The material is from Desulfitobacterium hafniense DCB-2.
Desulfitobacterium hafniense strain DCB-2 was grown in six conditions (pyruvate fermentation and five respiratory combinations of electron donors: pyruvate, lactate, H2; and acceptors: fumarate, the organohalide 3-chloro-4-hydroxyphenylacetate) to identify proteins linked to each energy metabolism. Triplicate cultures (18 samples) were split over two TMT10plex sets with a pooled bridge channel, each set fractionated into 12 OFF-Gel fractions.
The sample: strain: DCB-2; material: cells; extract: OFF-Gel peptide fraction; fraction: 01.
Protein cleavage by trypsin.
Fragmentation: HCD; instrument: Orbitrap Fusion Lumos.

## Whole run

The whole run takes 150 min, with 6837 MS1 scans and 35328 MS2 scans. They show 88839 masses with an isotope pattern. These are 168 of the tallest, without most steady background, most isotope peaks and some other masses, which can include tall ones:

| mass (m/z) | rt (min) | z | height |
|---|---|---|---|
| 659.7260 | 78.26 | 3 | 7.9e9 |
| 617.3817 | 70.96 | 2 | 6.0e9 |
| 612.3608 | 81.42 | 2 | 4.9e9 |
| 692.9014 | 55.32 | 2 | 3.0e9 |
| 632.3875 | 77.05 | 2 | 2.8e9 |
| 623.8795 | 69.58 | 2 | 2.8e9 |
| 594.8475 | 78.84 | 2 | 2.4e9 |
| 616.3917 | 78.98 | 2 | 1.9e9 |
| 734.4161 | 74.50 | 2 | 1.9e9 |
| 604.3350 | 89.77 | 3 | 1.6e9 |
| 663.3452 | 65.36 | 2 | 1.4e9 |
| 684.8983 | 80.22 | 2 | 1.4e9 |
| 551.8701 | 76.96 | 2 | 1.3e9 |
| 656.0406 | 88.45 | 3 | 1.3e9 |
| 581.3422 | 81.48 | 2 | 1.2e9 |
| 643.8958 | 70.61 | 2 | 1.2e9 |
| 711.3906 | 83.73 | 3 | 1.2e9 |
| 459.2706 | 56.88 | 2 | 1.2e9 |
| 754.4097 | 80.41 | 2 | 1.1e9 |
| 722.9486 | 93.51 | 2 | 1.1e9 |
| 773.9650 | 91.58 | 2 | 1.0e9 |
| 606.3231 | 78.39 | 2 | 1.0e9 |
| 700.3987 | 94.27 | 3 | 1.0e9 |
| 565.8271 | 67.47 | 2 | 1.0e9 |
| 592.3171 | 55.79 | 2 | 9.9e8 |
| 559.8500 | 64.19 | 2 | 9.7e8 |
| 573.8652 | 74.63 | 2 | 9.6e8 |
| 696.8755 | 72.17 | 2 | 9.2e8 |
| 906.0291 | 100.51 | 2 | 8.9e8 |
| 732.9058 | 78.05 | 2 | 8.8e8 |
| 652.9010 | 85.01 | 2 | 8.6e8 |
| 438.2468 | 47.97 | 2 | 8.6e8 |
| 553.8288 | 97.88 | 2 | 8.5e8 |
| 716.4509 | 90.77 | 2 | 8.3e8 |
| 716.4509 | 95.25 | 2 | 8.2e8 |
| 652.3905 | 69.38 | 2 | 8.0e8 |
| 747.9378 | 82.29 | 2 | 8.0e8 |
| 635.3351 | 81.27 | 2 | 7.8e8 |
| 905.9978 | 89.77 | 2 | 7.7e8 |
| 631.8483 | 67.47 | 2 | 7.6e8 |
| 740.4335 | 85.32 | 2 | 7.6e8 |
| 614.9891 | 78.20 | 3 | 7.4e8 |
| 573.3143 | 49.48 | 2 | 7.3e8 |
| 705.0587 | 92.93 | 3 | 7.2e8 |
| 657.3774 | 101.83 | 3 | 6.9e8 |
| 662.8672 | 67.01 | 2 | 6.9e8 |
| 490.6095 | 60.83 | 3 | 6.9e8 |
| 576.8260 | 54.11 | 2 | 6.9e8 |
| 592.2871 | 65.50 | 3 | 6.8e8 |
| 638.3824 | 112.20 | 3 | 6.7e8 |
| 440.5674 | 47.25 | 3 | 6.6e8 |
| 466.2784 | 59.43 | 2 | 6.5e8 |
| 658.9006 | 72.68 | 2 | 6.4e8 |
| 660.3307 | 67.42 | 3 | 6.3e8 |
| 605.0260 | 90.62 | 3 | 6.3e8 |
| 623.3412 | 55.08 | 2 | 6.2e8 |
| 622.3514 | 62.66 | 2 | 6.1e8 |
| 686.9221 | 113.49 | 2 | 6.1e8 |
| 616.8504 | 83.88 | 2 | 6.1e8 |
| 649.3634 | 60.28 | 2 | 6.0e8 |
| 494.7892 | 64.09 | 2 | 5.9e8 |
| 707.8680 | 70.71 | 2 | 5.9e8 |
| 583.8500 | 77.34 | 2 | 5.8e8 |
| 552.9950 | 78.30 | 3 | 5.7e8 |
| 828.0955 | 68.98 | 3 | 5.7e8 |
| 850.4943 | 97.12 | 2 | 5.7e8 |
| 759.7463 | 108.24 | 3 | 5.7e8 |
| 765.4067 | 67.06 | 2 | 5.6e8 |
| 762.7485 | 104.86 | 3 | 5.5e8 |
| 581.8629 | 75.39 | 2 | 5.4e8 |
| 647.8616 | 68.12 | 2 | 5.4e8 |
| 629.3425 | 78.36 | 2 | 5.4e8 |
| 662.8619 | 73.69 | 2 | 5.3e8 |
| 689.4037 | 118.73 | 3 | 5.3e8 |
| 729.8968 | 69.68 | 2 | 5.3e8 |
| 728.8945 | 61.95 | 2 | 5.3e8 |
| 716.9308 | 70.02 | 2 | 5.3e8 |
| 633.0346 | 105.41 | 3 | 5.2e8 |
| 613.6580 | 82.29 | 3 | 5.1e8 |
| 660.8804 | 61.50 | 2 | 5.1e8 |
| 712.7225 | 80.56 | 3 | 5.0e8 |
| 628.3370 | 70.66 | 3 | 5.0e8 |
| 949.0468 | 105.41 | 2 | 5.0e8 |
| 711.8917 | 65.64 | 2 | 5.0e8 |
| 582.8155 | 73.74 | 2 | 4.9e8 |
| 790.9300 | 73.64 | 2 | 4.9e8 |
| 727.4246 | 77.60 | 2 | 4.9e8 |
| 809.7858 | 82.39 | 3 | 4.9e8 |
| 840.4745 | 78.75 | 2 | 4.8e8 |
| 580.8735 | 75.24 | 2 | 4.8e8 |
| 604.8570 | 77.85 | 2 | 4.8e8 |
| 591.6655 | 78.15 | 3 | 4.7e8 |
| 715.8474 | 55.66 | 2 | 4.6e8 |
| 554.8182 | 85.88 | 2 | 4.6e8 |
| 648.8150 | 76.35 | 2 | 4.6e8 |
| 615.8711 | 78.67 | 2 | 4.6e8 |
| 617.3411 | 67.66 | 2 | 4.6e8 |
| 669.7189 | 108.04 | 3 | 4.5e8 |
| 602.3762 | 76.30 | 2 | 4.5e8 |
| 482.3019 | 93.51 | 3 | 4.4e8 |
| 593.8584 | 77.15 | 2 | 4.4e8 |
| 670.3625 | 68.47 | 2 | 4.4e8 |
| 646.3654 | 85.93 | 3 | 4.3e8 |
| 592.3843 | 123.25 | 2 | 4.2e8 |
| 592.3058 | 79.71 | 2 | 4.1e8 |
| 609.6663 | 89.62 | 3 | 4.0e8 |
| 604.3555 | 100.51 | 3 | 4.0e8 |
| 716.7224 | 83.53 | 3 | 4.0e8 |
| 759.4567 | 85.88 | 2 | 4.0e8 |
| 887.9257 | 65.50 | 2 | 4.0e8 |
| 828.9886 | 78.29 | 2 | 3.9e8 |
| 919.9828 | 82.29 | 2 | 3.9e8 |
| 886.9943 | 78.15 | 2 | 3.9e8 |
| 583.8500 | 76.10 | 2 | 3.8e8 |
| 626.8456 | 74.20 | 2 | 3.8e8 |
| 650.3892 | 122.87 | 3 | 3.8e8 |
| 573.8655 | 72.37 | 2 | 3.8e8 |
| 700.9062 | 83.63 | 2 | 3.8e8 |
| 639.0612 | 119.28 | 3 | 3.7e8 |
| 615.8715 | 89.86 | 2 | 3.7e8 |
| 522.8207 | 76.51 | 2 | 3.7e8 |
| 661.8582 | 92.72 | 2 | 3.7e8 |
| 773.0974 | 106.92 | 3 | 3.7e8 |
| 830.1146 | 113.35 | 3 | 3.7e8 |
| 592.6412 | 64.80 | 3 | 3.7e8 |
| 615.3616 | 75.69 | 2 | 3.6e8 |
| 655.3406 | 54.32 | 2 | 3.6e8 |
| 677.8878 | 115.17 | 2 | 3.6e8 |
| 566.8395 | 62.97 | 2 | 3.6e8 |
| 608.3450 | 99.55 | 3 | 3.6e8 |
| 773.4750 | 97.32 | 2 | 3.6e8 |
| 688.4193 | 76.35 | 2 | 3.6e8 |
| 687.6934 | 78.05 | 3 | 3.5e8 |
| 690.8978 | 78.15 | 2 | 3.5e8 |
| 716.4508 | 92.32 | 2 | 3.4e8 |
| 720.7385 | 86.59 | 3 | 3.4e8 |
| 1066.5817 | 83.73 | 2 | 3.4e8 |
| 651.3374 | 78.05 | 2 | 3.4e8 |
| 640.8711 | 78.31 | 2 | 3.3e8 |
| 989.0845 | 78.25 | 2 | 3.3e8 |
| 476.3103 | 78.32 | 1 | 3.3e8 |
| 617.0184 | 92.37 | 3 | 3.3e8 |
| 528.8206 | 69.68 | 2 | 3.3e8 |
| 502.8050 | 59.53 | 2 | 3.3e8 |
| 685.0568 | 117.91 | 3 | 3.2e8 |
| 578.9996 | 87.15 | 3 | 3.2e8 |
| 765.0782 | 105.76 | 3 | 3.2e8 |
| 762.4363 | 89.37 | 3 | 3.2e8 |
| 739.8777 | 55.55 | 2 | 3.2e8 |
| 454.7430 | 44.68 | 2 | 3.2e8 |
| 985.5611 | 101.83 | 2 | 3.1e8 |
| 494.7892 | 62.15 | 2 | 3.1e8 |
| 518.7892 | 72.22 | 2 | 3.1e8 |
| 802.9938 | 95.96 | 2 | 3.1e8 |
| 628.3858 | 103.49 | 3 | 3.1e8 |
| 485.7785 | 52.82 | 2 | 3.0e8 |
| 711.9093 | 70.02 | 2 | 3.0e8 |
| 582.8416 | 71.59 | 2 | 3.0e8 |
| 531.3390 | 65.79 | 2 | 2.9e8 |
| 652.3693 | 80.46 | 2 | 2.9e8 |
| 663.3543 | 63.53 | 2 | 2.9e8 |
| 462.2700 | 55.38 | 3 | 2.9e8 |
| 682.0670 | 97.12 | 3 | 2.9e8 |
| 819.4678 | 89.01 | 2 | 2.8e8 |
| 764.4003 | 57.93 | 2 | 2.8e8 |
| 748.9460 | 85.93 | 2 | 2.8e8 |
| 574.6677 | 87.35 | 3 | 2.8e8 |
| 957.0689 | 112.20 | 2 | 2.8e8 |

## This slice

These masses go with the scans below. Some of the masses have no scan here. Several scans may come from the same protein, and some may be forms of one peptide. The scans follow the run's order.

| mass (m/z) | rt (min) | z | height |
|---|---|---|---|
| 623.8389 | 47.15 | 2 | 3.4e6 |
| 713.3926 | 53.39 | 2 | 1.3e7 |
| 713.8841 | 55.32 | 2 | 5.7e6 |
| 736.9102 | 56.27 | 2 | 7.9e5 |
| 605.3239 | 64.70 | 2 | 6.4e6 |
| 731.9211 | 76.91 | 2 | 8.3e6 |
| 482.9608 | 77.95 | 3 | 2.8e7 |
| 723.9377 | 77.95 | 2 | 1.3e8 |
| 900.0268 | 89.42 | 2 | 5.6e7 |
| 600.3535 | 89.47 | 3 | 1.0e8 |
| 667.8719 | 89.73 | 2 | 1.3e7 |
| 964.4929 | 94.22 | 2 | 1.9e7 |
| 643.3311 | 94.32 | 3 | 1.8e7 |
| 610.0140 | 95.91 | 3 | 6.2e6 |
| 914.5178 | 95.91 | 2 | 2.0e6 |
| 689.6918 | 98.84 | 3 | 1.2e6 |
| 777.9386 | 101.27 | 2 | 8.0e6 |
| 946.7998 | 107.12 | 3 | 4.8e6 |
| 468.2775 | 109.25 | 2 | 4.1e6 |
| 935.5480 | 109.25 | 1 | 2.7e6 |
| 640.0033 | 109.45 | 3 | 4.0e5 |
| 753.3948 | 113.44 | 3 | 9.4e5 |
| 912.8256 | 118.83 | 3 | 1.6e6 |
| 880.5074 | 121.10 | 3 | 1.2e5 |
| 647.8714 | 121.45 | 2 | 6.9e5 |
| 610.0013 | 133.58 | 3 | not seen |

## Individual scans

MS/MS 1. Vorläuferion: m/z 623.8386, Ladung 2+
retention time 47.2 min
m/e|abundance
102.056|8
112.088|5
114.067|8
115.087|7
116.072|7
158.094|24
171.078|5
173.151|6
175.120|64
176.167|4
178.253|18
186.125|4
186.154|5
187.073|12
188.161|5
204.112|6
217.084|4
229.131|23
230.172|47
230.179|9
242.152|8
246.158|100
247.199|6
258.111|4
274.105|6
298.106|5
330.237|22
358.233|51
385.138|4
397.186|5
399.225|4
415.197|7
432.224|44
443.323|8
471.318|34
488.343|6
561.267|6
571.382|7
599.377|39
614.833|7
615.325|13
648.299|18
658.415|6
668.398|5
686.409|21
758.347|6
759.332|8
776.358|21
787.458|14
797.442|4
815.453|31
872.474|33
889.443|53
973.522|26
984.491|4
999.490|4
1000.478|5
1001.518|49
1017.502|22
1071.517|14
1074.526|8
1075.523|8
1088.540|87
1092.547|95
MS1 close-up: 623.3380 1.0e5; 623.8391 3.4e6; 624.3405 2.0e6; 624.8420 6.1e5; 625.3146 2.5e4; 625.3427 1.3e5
Hits: {"(tmt)-QLQSEGEAR": 0.99}
Assigned peaks:
- imm. E, 102.056
- imm. R-17, 112.088
- y1-17, 158.094
- y1, 175.120
- int EG, 187.073
- int SE, 217.084
- y2-17, 229.131
- tag ion, 230.172
- int LQ, 242.152
- y2, 246.158
- int GEA, 258.111
- int SEG, 274.105
- a1, 330.237
- b1, 358.233
- y4-17, 415.197
- y4, 432.224
- a2, 443.323
- b2, 471.318
- y5, 561.267
- a3, 571.382
- b3, 599.377
- p-18^2, 614.833
- p-17^2, 615.325
- y6, 648.299
- a4, 658.415
- b4-18, 668.398
- b4, 686.409
- y7-18, 758.347
- y7-17, 759.332
- y7, 776.358
- a5, 787.458
- b5-18, 797.442
- b5, 815.453
- b6, 872.474
- y8, 889.443
- a7, 973.522
- b7-17, 984.491
- b7, 1001.518

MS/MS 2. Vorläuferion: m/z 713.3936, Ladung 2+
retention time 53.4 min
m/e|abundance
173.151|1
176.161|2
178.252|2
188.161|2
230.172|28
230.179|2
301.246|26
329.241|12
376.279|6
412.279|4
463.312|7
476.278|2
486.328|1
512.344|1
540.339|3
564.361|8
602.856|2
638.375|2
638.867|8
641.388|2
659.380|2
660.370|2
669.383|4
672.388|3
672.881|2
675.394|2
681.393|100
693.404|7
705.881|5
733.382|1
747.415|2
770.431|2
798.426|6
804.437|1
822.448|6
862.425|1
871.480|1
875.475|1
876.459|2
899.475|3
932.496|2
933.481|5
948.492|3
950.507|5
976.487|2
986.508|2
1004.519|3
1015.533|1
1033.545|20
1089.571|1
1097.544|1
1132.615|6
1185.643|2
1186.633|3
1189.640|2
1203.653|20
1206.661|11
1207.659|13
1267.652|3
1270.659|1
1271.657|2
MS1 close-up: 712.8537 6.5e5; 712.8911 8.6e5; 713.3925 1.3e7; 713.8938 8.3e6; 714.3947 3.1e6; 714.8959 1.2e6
Hits: {"(tmt)-VM(ox)QEETSK(tmt)": 0.99}
Assigned peaks:
- tag ion, 230.172
- a1, 301.246
- b1, 329.241
- y1, 376.279
- b2-64, 412.279
- y2, 463.312
- b2, 476.278
- b3-64, 540.339
- y3, 564.361
- b4-64, 669.383
- y4-18, 675.394
- p-64^2, 681.393
- y4, 693.404
- b4, 733.382
- b5-64, 798.426
- y5-18, 804.437
- y5, 822.448
- b5, 862.425
- b6-64, 899.475
- y6-18, 932.496
- y6-17, 933.481
- y6, 950.507
- b7-64, 986.508
- y7-64, 1033.545
- y7, 1097.544

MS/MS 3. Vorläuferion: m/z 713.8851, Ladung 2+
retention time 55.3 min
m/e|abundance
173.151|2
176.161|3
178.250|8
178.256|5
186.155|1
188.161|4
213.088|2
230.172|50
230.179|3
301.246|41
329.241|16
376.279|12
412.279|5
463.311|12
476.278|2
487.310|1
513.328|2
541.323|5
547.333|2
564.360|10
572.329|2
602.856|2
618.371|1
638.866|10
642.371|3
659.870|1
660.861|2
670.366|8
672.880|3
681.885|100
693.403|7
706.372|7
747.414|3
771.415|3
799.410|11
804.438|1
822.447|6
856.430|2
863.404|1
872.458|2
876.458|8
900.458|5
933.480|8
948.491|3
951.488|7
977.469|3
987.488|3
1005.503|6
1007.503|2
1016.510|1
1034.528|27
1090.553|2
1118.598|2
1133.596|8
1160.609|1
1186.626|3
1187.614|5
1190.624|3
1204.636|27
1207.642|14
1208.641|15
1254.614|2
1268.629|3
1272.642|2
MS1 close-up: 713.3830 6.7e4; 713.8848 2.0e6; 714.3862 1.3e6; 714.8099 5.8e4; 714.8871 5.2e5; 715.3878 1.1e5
Against scan 2, this peptide measures about 0.98 Da heavier. Shared peaks include scan 2's b1, b2, y1, y2, y3, y4 and y5. Moved by the same mass: that scan's b5 to 863.404, y6 to 951.488.
Hits: {"(tmt)-VM(ox)Q(deam)EETSK(tmt)": 0.99}
Assigned peaks:
- tag ion, 230.172
- a1, 301.246
- b1, 329.241
- y1, 376.279
- b2-64, 412.279
- y2, 463.311
- b2, 476.278
- b3-64, 541.323
- y3-17, 547.333
- y3, 564.360
- b4-64, 670.366
- p-64^2, 681.885
- y4, 693.403
- b5-64, 799.410
- y5-18, 804.438
- y5, 822.447
- b5, 863.404
- b6-64, 900.458
- y6-18, 933.480
- y6, 951.488
- b7-64, 987.488
- y7-64, 1034.528

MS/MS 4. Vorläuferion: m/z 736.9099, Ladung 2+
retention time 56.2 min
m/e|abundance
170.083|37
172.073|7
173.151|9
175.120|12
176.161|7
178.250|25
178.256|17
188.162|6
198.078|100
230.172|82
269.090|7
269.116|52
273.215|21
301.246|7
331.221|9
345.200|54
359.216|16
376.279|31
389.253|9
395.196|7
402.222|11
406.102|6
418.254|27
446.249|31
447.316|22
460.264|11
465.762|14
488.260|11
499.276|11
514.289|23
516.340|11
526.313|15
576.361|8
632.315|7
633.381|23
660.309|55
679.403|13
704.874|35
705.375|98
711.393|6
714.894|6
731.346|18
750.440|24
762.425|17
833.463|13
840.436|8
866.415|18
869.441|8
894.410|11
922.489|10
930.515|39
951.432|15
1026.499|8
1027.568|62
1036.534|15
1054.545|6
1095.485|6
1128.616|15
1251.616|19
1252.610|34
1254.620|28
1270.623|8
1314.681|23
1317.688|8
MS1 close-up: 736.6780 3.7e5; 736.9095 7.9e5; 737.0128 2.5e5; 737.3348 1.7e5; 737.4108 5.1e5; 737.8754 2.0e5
Hits: {"(tmt)-DTPPAEGEAK(tmt)": 0.99}
Assigned peaks:
- tag ion, 230.172
- b1, 345.200
- y1, 376.279
- int PPAE, 395.196
- a2, 418.254
- b2, 446.249
- y2, 447.316
- y7^2, 465.762
- y8^2, 514.289
- y3, 576.361
- y4, 633.381
- b5, 711.393
- y5, 762.425
- y6, 833.463
- b6, 840.436
- y7, 930.515
- b8, 1026.499
- y8, 1027.568
- y9, 1128.616
Likely interfering peptide: (tmt)-EEGDAYGM(ox)K(tmt) (2+, m/z 737.37): b2 488.260, b4 660.309, b5 731.346, b6 894.410, b7 951.432

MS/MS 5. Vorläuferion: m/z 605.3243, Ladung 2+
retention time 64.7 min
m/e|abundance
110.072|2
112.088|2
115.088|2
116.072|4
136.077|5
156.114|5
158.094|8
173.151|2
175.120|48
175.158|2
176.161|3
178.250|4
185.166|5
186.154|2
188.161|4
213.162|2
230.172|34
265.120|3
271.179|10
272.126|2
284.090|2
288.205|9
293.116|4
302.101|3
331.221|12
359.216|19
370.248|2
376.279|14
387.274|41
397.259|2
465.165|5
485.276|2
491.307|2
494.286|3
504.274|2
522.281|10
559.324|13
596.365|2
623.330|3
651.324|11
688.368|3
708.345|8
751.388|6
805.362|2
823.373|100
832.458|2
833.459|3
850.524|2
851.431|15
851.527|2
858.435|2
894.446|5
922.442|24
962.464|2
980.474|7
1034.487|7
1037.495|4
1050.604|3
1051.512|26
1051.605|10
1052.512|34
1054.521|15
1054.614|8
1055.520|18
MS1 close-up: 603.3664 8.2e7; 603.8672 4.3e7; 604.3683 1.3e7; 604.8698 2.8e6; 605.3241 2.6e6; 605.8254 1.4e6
Hits: {"(tmt)-EYEGDVIR": 0.99}
Assigned peaks:
- imm. R-17, 112.088
- imm. Y, 136.077
- y1-17, 158.094
- y1, 175.120
- int VI-28, 185.166
- int VI, 213.162
- tag ion, 230.172
- int YE-28, 265.120
- y2-17, 271.179
- int GDV, 272.126
- int EGD-18, 284.090
- y2, 288.205
- int YE, 293.116
- int EGD, 302.101
- a1, 331.221
- b1, 359.216
- y3-17, 370.248
- y3, 387.274
- int YEGD, 465.165
- y4-17, 485.276
- a2, 494.286
- b2-18, 504.274
- b2, 522.281
- y5, 559.324
- a3, 623.330
- b3, 651.324
- y6, 688.368
- b4, 708.345
- b5-18, 805.362
- b5, 823.373
- y7, 851.431
- a6, 894.446
- b6, 922.442

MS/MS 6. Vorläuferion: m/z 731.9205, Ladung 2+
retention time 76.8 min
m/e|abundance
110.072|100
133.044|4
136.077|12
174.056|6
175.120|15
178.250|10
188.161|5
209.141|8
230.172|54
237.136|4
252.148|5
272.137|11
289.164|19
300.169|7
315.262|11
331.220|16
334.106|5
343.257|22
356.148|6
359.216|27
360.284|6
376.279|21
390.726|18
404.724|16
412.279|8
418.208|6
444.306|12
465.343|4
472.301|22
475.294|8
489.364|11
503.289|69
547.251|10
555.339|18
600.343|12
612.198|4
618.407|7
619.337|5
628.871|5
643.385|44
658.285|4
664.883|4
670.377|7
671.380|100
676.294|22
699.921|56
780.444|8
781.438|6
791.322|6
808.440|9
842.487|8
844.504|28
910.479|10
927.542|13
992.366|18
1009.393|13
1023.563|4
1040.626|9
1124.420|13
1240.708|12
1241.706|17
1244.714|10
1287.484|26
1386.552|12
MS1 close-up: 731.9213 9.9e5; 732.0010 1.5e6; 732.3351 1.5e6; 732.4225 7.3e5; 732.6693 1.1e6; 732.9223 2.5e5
Hits: {"(tmt)-ELM(ox)PEEIK(tmt)": 0.90}
Assigned peaks:
- tag ion, 230.172
- a1, 331.220
- b1, 359.216
- y1, 376.279
- a2, 444.306
- b2, 472.301
- y2, 489.364
- b3-64, 555.339
- y3, 618.407
- b3, 619.337
- p-64^2, 699.921
- b5-64, 781.438
- y5, 844.504
- b6-64, 910.479
- y6-64, 927.542
- b7-64, 1023.563
- y7-64, 1040.626

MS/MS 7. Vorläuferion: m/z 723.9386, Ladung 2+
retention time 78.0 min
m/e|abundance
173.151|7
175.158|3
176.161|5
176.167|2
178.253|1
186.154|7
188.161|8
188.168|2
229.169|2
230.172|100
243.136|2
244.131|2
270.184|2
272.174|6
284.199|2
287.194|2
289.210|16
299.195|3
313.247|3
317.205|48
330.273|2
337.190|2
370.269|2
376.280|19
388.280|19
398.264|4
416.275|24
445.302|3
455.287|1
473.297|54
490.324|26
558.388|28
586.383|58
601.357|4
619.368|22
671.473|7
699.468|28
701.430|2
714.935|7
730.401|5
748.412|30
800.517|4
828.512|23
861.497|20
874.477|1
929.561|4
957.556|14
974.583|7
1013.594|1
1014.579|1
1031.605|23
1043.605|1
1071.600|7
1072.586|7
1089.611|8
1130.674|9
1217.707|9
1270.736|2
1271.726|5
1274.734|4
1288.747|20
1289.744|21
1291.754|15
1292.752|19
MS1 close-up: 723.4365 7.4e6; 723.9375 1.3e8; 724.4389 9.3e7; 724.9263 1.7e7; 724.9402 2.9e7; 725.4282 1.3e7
Hits: {"(tmt)-SVGLIEENK(tmt)": 0.99}
Assigned peaks:
- tag ion, 230.172
- int IE, 243.136
- int VGL, 270.184
- int GLI, 284.199
- a1, 289.210
- b1, 317.205
- y1, 376.280
- a2, 388.280
- b2-18, 398.264
- b2, 416.275
- a3, 445.302
- b3-18, 455.287
- b3, 473.297
- y2, 490.324
- a4, 558.388
- b4, 586.383
- y3-18, 601.357
- y3, 619.368
- a5, 671.473
- b5, 699.468
- p-18^2, 714.935
- y4-18, 730.401
- y4, 748.412
- a6, 800.517
- b6, 828.512
- y5, 861.497
- a7, 929.561
- b7, 957.556
- y6, 974.583
- y7-18, 1013.594
- y7-17, 1014.579
- y7, 1031.605
- a8, 1043.605
- b8, 1071.600
- y8, 1130.674

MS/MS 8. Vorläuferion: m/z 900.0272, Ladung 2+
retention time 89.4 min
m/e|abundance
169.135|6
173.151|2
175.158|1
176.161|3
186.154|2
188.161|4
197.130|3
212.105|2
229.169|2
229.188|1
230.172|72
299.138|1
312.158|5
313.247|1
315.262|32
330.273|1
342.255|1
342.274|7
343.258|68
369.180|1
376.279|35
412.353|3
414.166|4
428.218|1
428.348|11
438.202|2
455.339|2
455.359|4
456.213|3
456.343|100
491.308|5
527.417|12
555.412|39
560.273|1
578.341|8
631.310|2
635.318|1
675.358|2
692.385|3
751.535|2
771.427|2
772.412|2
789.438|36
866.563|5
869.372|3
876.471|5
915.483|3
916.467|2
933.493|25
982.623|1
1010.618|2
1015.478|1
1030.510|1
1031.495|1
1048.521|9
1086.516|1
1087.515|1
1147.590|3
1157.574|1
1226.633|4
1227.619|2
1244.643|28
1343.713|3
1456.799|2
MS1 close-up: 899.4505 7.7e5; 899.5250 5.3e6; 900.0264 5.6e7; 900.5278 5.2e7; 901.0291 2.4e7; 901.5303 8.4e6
Hits: {"(tmt)-ILVPVDGSPNSDK(tmt)": 0.99}
Assigned peaks:
- int VP-28, 169.135
- int VP, 197.130
- int PN, 212.105
- tag ion, 230.172
- int SPN, 299.138
- int PVD, 312.158
- a1, 315.262
- b1, 343.258
- int PVDG, 369.180
- y1, 376.279
- int PNSD, 414.166
- a2, 428.348
- int PVDGS, 456.213
- b2, 456.343
- y2, 491.308
- a3, 527.417
- b3, 555.412
- y3, 578.341
- y4-17, 675.358
- y4, 692.385
- b5, 751.535
- y5-18, 771.427
- y5-17, 772.412
- y5, 789.438
- b6, 866.563
- y6, 876.471
- y7-18, 915.483
- y7-17, 916.467
- y7, 933.493
- a8, 982.623
- b8, 1010.618
- y8-18, 1030.510
- y8-17, 1031.495
- y8, 1048.521
- y9, 1147.590
- y10-18, 1226.633
- y10-17, 1227.619
- y10, 1244.643
- y11, 1343.713
- y12, 1456.799

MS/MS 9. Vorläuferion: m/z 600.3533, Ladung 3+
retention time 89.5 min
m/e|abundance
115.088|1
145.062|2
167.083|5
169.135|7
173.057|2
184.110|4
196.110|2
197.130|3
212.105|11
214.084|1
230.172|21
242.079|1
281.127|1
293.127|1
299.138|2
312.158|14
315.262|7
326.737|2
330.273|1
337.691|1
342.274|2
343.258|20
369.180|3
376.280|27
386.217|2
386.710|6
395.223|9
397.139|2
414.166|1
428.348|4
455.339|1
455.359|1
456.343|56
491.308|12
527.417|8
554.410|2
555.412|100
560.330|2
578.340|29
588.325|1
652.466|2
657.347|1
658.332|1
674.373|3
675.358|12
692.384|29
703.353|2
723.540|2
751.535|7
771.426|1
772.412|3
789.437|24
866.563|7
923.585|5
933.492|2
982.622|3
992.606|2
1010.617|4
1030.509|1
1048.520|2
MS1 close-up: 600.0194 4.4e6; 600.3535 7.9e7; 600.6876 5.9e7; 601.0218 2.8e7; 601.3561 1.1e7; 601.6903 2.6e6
The same neutral mass as scan 8, in a different charge state and at about the same time. The peaks in common include that scan's b8, y1, y2, y3, y4, y5, y7 and y8.
Hits: {"(tmt)-ILVPVDGSPNSDK(tmt)": 0.99}
Assigned peaks:
- int GS, 145.062
- int VP-28, 169.135
- int DG, 173.057
- int PN-28, 184.110
- int VP, 197.130
- int PN, 212.105
- tag ion, 230.172
- int SPN-18, 281.127
- int SPN, 299.138
- int PVD, 312.158
- a1, 315.262
- y4-18^2, 337.691
- b1, 343.258
- int PVDG, 369.180
- y1, 376.280
- y5-18^2, 386.217
- y5-17^2, 386.710
- y5^2, 395.223
- int PNSD, 414.166
- a2, 428.348
- b2, 456.343
- y2, 491.308
- a3, 527.417
- b3, 555.412
- y3-18, 560.330
- y3, 578.340
- b4, 652.466
- y4-18, 674.373
- y4-17, 675.358
- y4, 692.384
- a5, 723.540
- b5, 751.535
- y5-18, 771.426
- y5-17, 772.412
- y5, 789.437
- b6, 866.563
- b7, 923.585
- y7, 933.492
- a8, 982.622
- b8-18, 992.606
- b8, 1010.617
- y8-18, 1030.509
- y8, 1048.520

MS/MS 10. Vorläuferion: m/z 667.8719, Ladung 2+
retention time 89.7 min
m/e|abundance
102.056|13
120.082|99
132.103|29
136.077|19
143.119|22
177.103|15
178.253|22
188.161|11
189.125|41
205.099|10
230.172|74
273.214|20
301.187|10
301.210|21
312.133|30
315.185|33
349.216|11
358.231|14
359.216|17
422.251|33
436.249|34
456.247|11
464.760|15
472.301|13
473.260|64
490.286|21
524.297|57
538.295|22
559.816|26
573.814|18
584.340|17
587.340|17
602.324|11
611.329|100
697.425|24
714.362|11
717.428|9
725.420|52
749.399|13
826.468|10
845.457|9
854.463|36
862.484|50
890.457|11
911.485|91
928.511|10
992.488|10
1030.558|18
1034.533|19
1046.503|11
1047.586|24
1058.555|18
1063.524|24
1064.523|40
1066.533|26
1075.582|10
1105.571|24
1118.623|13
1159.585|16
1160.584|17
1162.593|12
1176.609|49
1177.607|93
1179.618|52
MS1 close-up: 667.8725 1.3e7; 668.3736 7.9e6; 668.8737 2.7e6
Hits: {"(tmt)-AGDRIEGFAGL": 0.98}
Assigned peaks:
- imm. E, 102.056
- imm. F, 120.082
- y1, 132.103
- y2, 189.125
- tag ion, 230.172
- a1, 273.214
- b1, 301.210
- b2, 358.231
- b6^2, 436.249
- b7-17^2, 456.247
- b7^2, 464.760
- b3, 473.260
- b8^2, 538.295
- b9^2, 573.814
- b10^2, 602.324
- b5-17, 725.420
- y8-17, 845.457
- b6-17, 854.463
- y8, 862.484
- b7-17, 911.485
- b7, 928.511
- y10, 1034.533
- a8, 1047.586
- b8-17, 1058.555
- b8, 1075.582

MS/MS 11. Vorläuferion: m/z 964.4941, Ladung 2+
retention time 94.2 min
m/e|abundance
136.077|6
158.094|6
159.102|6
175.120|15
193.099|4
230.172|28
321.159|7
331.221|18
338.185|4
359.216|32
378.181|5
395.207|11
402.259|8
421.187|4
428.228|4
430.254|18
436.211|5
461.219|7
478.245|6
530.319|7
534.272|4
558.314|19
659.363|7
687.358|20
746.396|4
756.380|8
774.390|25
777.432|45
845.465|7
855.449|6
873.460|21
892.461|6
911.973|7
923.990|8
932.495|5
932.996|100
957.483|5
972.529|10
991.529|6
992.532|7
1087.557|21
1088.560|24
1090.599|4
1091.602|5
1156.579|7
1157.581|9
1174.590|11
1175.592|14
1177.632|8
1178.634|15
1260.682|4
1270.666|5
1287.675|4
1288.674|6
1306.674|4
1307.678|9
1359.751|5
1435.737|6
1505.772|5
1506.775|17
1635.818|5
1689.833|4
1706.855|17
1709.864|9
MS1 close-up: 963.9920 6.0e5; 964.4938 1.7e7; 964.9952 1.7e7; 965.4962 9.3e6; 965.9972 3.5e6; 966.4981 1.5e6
Hits: {"(tmt)-EAQESVVDSIVM(ox)GYR": 0.99}
Assigned peaks:
- imm. Y, 136.077
- y1-17, 158.094
- y1, 175.120
- tag ion, 230.172
- y2-17, 321.159
- a1, 331.221
- y2, 338.185
- b1, 359.216
- y3-17, 378.181
- y3, 395.207
- a2, 402.259
- b2, 430.254
- y4-64, 478.245
- a3, 530.319
- b3, 558.314
- a4, 659.363
- b4, 687.358
- a5, 746.396
- b5-18, 756.380
- b5, 774.390
- y7-64, 777.432
- a6, 845.465
- b6-18, 855.449
- b6, 873.460
- y8-64, 892.461
- p-64^2, 932.495
- b7, 972.529
- y9-64, 991.529
- y9-64+i, 992.532
- b8, 1087.557
- b8+i, 1088.560
- y10-64, 1090.599
- b9-18, 1156.579
- b9-18+i, 1157.581
- b9, 1174.590
- b9+i, 1175.592
- y11-64, 1177.632
- b10, 1287.675
- y12-64, 1306.674
- y14-64, 1505.772

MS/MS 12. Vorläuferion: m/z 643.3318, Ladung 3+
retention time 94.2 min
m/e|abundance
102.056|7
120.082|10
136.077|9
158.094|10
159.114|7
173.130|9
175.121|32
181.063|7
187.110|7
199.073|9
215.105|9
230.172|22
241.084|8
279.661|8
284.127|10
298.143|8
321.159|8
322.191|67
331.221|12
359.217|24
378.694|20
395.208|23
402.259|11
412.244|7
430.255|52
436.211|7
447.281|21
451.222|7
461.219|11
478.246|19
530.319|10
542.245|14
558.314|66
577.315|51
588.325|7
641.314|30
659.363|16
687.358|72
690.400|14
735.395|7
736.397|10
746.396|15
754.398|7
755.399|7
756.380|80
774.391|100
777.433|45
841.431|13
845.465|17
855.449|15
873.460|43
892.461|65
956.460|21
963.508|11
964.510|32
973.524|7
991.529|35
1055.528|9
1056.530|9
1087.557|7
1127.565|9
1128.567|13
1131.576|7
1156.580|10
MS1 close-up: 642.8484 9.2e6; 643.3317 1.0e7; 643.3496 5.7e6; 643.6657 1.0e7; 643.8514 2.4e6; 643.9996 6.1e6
The same neutral mass as scan 11, in a different charge state and at about the same time. The peaks in common include that scan's b2, b3, b4, b5, b6, b8, y1 and y3.
Hits: {"(tmt)-EAQESVVDSIVM(ox)GYR": 0.99}
Assigned peaks:
- imm. E, 102.056
- imm. Y, 136.077
- y1-17, 158.094
- int SV-28, 159.114
- y1, 175.121
- int SV, 187.110
- int VD, 215.105
- tag ion, 230.172
- y5^2, 321.159
- a1, 331.221
- b1, 359.217
- y3, 395.208
- a2, 402.259
- b2-18, 412.244
- b2, 430.255
- y4-64, 478.246
- a3, 530.319
- y4, 542.245
- b3, 558.314
- y5-64, 577.315
- y5, 641.314
- a4, 659.363
- b4, 687.358
- y6-64, 690.400
- a5, 746.396
- y6, 754.398
- b5-18, 756.380
- b5, 774.391
- y7-64, 777.433
- y7, 841.431
- a6, 845.465
- b6-18, 855.449
- b6, 873.460
- y8-64, 892.461
- y8, 956.460
- y9-64, 991.529
- y9, 1055.528
- y9+i, 1056.530
- b8, 1087.557
- b9-18, 1156.580

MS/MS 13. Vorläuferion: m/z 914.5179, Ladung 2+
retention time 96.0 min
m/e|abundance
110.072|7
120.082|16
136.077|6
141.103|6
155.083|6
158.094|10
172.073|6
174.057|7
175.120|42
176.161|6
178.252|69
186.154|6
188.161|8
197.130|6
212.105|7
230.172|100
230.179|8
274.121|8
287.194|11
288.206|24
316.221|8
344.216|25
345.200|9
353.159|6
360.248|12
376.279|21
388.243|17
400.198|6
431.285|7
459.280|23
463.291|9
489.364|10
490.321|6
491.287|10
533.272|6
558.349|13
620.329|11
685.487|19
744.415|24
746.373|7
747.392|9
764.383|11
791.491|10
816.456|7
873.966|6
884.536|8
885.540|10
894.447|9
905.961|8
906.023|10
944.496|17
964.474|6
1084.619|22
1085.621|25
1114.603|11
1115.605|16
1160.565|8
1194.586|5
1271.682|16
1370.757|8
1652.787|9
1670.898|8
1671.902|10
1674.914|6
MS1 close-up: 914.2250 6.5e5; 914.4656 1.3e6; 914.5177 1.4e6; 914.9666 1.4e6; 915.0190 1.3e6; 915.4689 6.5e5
Hits: {"(tmt)-GTAVADAELGLLAGGQR": 0.99}
Assigned peaks:
- y1-17, 158.094
- y1, 175.120
- tag ion, 230.172
- b1, 287.194
- a2, 360.248
- b2, 388.243
- y4-17, 400.198
- a3, 431.285
- b3, 459.280
- b4, 558.349
- b6, 744.415
- y9, 884.536
- b8, 944.496
- y11, 1084.619
- y11+i, 1085.621
- b10, 1114.603

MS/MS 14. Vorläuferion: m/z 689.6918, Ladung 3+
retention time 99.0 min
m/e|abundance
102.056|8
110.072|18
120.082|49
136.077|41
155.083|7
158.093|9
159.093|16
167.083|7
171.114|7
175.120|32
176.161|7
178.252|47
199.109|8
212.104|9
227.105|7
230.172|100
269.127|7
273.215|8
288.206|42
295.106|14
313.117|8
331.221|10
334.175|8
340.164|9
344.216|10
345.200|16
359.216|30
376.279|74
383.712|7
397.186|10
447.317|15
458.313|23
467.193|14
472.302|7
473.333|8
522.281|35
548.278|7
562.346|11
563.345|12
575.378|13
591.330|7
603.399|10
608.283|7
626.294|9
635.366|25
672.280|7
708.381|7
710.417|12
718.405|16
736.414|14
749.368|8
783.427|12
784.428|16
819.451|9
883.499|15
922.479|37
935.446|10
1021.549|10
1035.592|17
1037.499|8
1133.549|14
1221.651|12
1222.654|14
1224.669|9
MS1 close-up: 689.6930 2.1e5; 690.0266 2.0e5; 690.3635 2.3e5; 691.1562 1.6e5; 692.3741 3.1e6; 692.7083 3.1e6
Hits: {"(tmt)-EYITTPPTWC(cam)SVDLR": 0.99}
Assigned peaks:
- imm. E, 102.056
- imm. Y, 136.077
- y1-17, 158.093
- imm. W, 159.093
- y1, 175.120
- tag ion, 230.172
- y2, 288.206
- a1, 331.221
- b1, 359.216
- b2, 522.281
- b3, 635.366
- b4-18, 718.405
- b4, 736.414
- y6, 749.368
- b5-18, 819.451
- y7, 935.446
- y9, 1133.549

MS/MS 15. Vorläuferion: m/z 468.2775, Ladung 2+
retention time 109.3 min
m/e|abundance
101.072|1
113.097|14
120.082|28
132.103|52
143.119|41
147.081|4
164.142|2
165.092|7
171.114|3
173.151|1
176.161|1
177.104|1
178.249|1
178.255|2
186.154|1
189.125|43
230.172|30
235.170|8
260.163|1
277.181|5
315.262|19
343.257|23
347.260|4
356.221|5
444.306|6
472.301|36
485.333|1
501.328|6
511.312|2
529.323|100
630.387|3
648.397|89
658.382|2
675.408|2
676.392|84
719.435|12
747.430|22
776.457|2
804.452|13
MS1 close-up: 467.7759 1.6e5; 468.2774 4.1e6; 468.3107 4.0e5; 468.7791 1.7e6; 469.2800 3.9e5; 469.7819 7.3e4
Relative to scan 10, this peptide measures about 399.19 Da lighter. Shared peaks include that scan's y1 and y2. Shifted by that mass: scan 10's b7 to 529.323 (b3 here), b8 to 676.392 (b4 here).
Hits: {"(tmt)-IEGFAGL": 0.99}
Assigned peaks:
- imm. F, 120.082
- y1, 132.103
- y2-18, 171.114
- y2, 189.125
- tag ion, 230.172
- y3, 260.163
- a1, 315.262
- b1, 343.257
- a2, 444.306
- b2, 472.301
- a3, 501.328
- b3-18, 511.312
- b3, 529.323
- a4, 648.397
- b4-18, 658.382
- b4, 676.392
- a5, 719.435
- b5, 747.430
- a6, 776.457
- b6, 804.452

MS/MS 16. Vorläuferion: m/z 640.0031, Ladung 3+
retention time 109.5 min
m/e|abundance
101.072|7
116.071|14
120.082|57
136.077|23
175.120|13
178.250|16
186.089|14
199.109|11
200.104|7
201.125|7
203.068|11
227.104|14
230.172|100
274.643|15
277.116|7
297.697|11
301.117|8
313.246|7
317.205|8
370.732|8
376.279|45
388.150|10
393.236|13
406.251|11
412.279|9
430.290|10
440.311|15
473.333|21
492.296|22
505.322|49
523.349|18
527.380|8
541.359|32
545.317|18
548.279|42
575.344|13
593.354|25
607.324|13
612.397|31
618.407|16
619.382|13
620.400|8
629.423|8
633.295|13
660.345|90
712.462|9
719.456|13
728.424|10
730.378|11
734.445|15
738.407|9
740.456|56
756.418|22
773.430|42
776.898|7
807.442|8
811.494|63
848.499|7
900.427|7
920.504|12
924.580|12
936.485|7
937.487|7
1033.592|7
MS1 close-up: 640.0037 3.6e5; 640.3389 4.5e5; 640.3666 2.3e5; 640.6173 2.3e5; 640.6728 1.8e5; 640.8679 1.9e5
Hits: {"(tmt)-YLSYPEETVDGLFR": 0.95}
Assigned peaks:
- imm. F, 120.082
- imm. Y, 136.077
- y1, 175.120
- tag ion, 230.172
- b1, 393.236
- y4, 492.296
- b3-18, 575.344
- b3, 593.354
- y5, 607.324
- a4, 728.424
- b4-18, 738.407
- b4, 756.418
- y7, 807.442
- y8, 936.485
- y8+i, 937.487

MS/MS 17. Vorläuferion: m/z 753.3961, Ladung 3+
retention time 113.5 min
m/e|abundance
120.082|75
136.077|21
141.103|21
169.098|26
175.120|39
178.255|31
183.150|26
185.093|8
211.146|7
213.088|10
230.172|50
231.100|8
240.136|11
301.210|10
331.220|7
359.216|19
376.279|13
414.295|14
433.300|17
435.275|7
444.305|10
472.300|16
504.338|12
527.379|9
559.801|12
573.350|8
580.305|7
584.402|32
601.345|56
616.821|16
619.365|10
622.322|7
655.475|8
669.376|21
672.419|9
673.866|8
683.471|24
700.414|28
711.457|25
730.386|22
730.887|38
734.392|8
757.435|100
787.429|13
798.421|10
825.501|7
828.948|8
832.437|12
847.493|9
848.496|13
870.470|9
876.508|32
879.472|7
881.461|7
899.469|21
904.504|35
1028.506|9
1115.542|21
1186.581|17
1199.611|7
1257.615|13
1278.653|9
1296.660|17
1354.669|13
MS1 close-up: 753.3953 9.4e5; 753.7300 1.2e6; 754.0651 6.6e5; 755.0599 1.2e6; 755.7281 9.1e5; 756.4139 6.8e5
Hits: {"(tmt)-EIEVGFPAASETEYAFLR": 0.99}
Assigned peaks:
- imm. F, 120.082
- imm. Y, 136.077
- int PA-28, 141.103
- int PA, 169.098
- y1, 175.120
- int ET-18, 213.088
- tag ion, 230.172
- int ET, 231.100
- int PAA, 240.136
- a1, 331.220
- b1, 359.216
- y3, 435.275
- a2, 444.305
- b2, 472.300
- a3, 573.350
- b3, 601.345
- y5, 669.376
- a4, 672.419
- b4, 700.414
- b5, 757.435
- y6, 798.421
- a6, 876.508
- y7-18, 881.461
- y7, 899.469
- b6, 904.504
- y8, 1028.506
- y9, 1115.542
- y10, 1186.581
- y11, 1257.615
- y12, 1354.669

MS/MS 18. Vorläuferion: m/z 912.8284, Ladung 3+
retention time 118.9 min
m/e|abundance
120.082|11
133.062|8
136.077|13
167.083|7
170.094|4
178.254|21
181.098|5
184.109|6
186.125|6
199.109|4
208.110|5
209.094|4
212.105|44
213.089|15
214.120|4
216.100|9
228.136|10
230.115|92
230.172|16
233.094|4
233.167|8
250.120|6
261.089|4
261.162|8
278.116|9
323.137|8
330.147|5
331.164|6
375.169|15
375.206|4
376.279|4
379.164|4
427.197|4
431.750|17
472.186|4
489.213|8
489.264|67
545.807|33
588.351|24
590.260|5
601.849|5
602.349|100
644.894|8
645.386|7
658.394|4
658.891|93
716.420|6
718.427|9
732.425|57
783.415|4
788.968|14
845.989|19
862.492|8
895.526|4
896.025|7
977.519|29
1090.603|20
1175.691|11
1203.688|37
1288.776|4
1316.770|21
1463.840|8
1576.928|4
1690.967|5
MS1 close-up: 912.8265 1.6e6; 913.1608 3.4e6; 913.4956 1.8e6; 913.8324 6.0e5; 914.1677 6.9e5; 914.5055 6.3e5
Hits: {"(tmt)-C(cam)K(tmt)DDLLIFLNVQPNYNTPN": 0.99}
Assigned peaks:
- imm. F, 120.082
- y1, 133.062
- imm. Y, 136.077
- int TP-18, 181.098
- int NV-28, 186.125
- int TP, 199.109
- y2-18, 212.105
- y2-17, 213.089
- int NV, 214.120
- int NT, 216.100
- int LN, 228.136
- y2, 230.115
- tag ion, 230.172
- int IF-28, 233.167
- int NY-28, 250.120
- int IF, 261.162
- int NY, 278.116
- y3, 331.164
- int PNY, 375.169
- int FLN, 375.206
- int YNT, 379.164
- y4-18, 427.197
- b3^2, 431.750
- int PNYN, 489.213
- b4^2, 489.264
- b5^2, 545.807
- y5-18, 590.260
- b6^2, 602.349
- b7^2, 658.891
- b8^2, 732.425
- b9^2, 788.968
- b10^2, 845.989
- b3, 862.492
- b11^2, 895.526
- b11^2+i, 896.025
- b4, 977.519
- b5, 1090.603
- a6, 1175.691
- b6, 1203.688
- a7, 1288.776
- b7, 1316.770
- b8, 1463.840
- b9, 1576.928
- b10, 1690.967

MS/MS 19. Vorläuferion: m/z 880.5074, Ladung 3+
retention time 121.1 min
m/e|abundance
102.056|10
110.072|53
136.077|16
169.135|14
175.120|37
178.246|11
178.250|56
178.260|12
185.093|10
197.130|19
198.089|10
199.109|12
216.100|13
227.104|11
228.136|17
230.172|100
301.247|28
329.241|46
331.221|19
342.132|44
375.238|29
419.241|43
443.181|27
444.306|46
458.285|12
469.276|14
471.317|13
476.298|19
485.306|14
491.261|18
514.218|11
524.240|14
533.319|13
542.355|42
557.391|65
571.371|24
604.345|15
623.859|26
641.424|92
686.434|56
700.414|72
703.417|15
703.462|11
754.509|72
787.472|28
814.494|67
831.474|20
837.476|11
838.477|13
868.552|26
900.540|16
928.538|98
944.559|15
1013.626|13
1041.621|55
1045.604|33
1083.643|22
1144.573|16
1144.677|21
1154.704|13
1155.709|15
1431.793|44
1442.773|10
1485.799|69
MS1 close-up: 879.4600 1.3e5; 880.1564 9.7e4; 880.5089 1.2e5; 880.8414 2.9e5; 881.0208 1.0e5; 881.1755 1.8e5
Hits: {"(tmt)-TLIEQNLIPEDVTIQVLTQSR": 0.99}
Assigned peaks:
- imm. E, 102.056
- y1, 175.120
- tag ion, 230.172
- b1, 331.221
- int PED, 342.132
- b2, 444.306
- y4, 491.261
- b3, 557.391
- y5, 604.345
- b4, 686.434
- y6, 703.417
- b5, 814.494
- y7, 831.474
- a6, 900.540
- b6, 928.538
- y8, 944.559
- a7, 1013.626
- b7, 1041.621
- y9, 1045.604
- y10, 1144.677
- b8, 1154.704
- b8+i, 1155.709
- y13, 1485.799

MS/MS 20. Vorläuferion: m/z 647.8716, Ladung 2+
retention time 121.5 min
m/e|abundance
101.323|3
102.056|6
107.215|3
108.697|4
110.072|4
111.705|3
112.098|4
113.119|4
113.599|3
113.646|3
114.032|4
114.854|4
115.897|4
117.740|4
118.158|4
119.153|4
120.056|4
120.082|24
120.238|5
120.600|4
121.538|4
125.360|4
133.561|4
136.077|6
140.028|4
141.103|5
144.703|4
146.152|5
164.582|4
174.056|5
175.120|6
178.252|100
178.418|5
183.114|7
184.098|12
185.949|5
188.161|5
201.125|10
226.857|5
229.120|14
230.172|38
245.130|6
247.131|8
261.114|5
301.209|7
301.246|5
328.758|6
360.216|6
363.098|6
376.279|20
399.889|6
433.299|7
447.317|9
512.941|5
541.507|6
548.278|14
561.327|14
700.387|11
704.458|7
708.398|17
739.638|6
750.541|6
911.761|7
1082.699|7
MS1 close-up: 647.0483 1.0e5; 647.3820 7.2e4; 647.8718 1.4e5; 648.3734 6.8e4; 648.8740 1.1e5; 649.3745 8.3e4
Hits: unassigned

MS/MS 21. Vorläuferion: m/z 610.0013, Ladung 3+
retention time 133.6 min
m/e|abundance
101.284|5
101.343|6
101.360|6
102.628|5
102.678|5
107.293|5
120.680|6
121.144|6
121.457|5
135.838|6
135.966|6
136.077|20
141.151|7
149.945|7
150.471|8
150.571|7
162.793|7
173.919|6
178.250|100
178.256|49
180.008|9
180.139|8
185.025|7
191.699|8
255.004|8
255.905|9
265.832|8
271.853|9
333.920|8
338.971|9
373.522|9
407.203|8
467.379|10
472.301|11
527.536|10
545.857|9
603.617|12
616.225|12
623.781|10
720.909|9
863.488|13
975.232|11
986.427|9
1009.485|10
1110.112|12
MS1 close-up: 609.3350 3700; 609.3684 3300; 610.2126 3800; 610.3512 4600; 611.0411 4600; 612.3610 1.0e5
Hits: unassigned

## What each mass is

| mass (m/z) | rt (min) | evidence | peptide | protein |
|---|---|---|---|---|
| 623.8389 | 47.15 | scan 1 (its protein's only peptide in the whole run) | (tmt)-QLQSEGEAR | UPF0237 protein Dhaf_1126 (B8FZW2) (rests on one peptide) |
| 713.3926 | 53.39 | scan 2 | (tmt)-VM(ox)QEETSK(tmt) | UspA domain protein (B8FX47) |
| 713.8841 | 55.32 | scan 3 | (tmt)-VM(ox)Q(deam)EETSK(tmt) | UspA domain protein (B8FX47) |
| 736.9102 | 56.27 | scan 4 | (tmt)-DTPPAEGEAK(tmt) | AMP-dependent synthetase and ligase (B8FQ12) |
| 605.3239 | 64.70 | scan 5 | (tmt)-EYEGDVIR | leuA |
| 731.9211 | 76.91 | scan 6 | (tmt)-ELM(ox)PEEIK(tmt) | leuA |
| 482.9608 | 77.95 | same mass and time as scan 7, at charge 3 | (tmt)-SVGLIEENK(tmt) | rplW |
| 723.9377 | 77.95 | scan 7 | (tmt)-SVGLIEENK(tmt) | rplW |
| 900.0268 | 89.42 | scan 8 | (tmt)-ILVPVDGSPNSDK(tmt) | UspA domain protein (B8FX47) |
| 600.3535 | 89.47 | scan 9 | (tmt)-ILVPVDGSPNSDK(tmt) | UspA domain protein (B8FX47) |
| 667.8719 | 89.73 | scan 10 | (tmt)-AGDRIEGFAGL | rplW |
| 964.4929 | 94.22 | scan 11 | (tmt)-EAQESVVDSIVM(ox)GYR | UspA domain protein (B8FX47) |
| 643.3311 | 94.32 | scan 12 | (tmt)-EAQESVVDSIVM(ox)GYR | UspA domain protein (B8FX47) |
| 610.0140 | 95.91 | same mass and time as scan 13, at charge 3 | (tmt)-GTAVADAELGLLAGGQR | leuA |
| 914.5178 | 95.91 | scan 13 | (tmt)-GTAVADAELGLLAGGQR | leuA |
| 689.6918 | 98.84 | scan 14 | (tmt)-EYITTPPTWC(cam)SVDLR | leuA |
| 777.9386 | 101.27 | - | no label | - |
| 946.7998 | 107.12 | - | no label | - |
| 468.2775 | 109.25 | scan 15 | (tmt)-IEGFAGL | rplW |
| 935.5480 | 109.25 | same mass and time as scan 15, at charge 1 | (tmt)-IEGFAGL | rplW |
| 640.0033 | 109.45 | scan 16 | (tmt)-YLSYPEETVDGLFR | AMP-dependent synthetase and ligase (B8FQ12) |
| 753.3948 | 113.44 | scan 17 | (tmt)-EIEVGFPAASETEYAFLR | leuA |
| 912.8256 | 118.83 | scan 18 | (tmt)-C(cam)K(tmt)DDLLIFLNVQPNYNTPN | UspA domain protein (B8FX47) |
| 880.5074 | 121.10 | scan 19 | (tmt)-TLIEQNLIPEDVTIQVLTQSR | leuA |
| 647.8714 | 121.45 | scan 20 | no label | - |
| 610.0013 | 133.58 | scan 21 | no label | - |

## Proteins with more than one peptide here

- Scans 2, 3, 8, 9, 11, 12 and 18: 4 peptides of UspA domain protein (Dhaf_0870, B8FX47). These scans cover residues 4-16, 27-45, 57-64 and 97-111 of its 140 residues.
- Scans 4 and 16: 2 peptides of AMP-dependent synthetase and ligase (Dhaf_3455, B8FQ12). These scans cover residues 23-36 and 564-573 of its 583 residues.
- Scans 5, 6, 13, 14, 17 and 19: 6 peptides of 2-isopropylmalate synthase (leuA, Q24PE3). These scans cover residues 25-39, 68-106, 249-265, 371-378 and 422-429 of its 557 residues.
- Scans 7, 10 and 15: 3 peptides of Large ribosomal subunit protein uL23 (rplW, B8G1W8). These scans cover residues 17-25 and 85-95 of its 95 residues.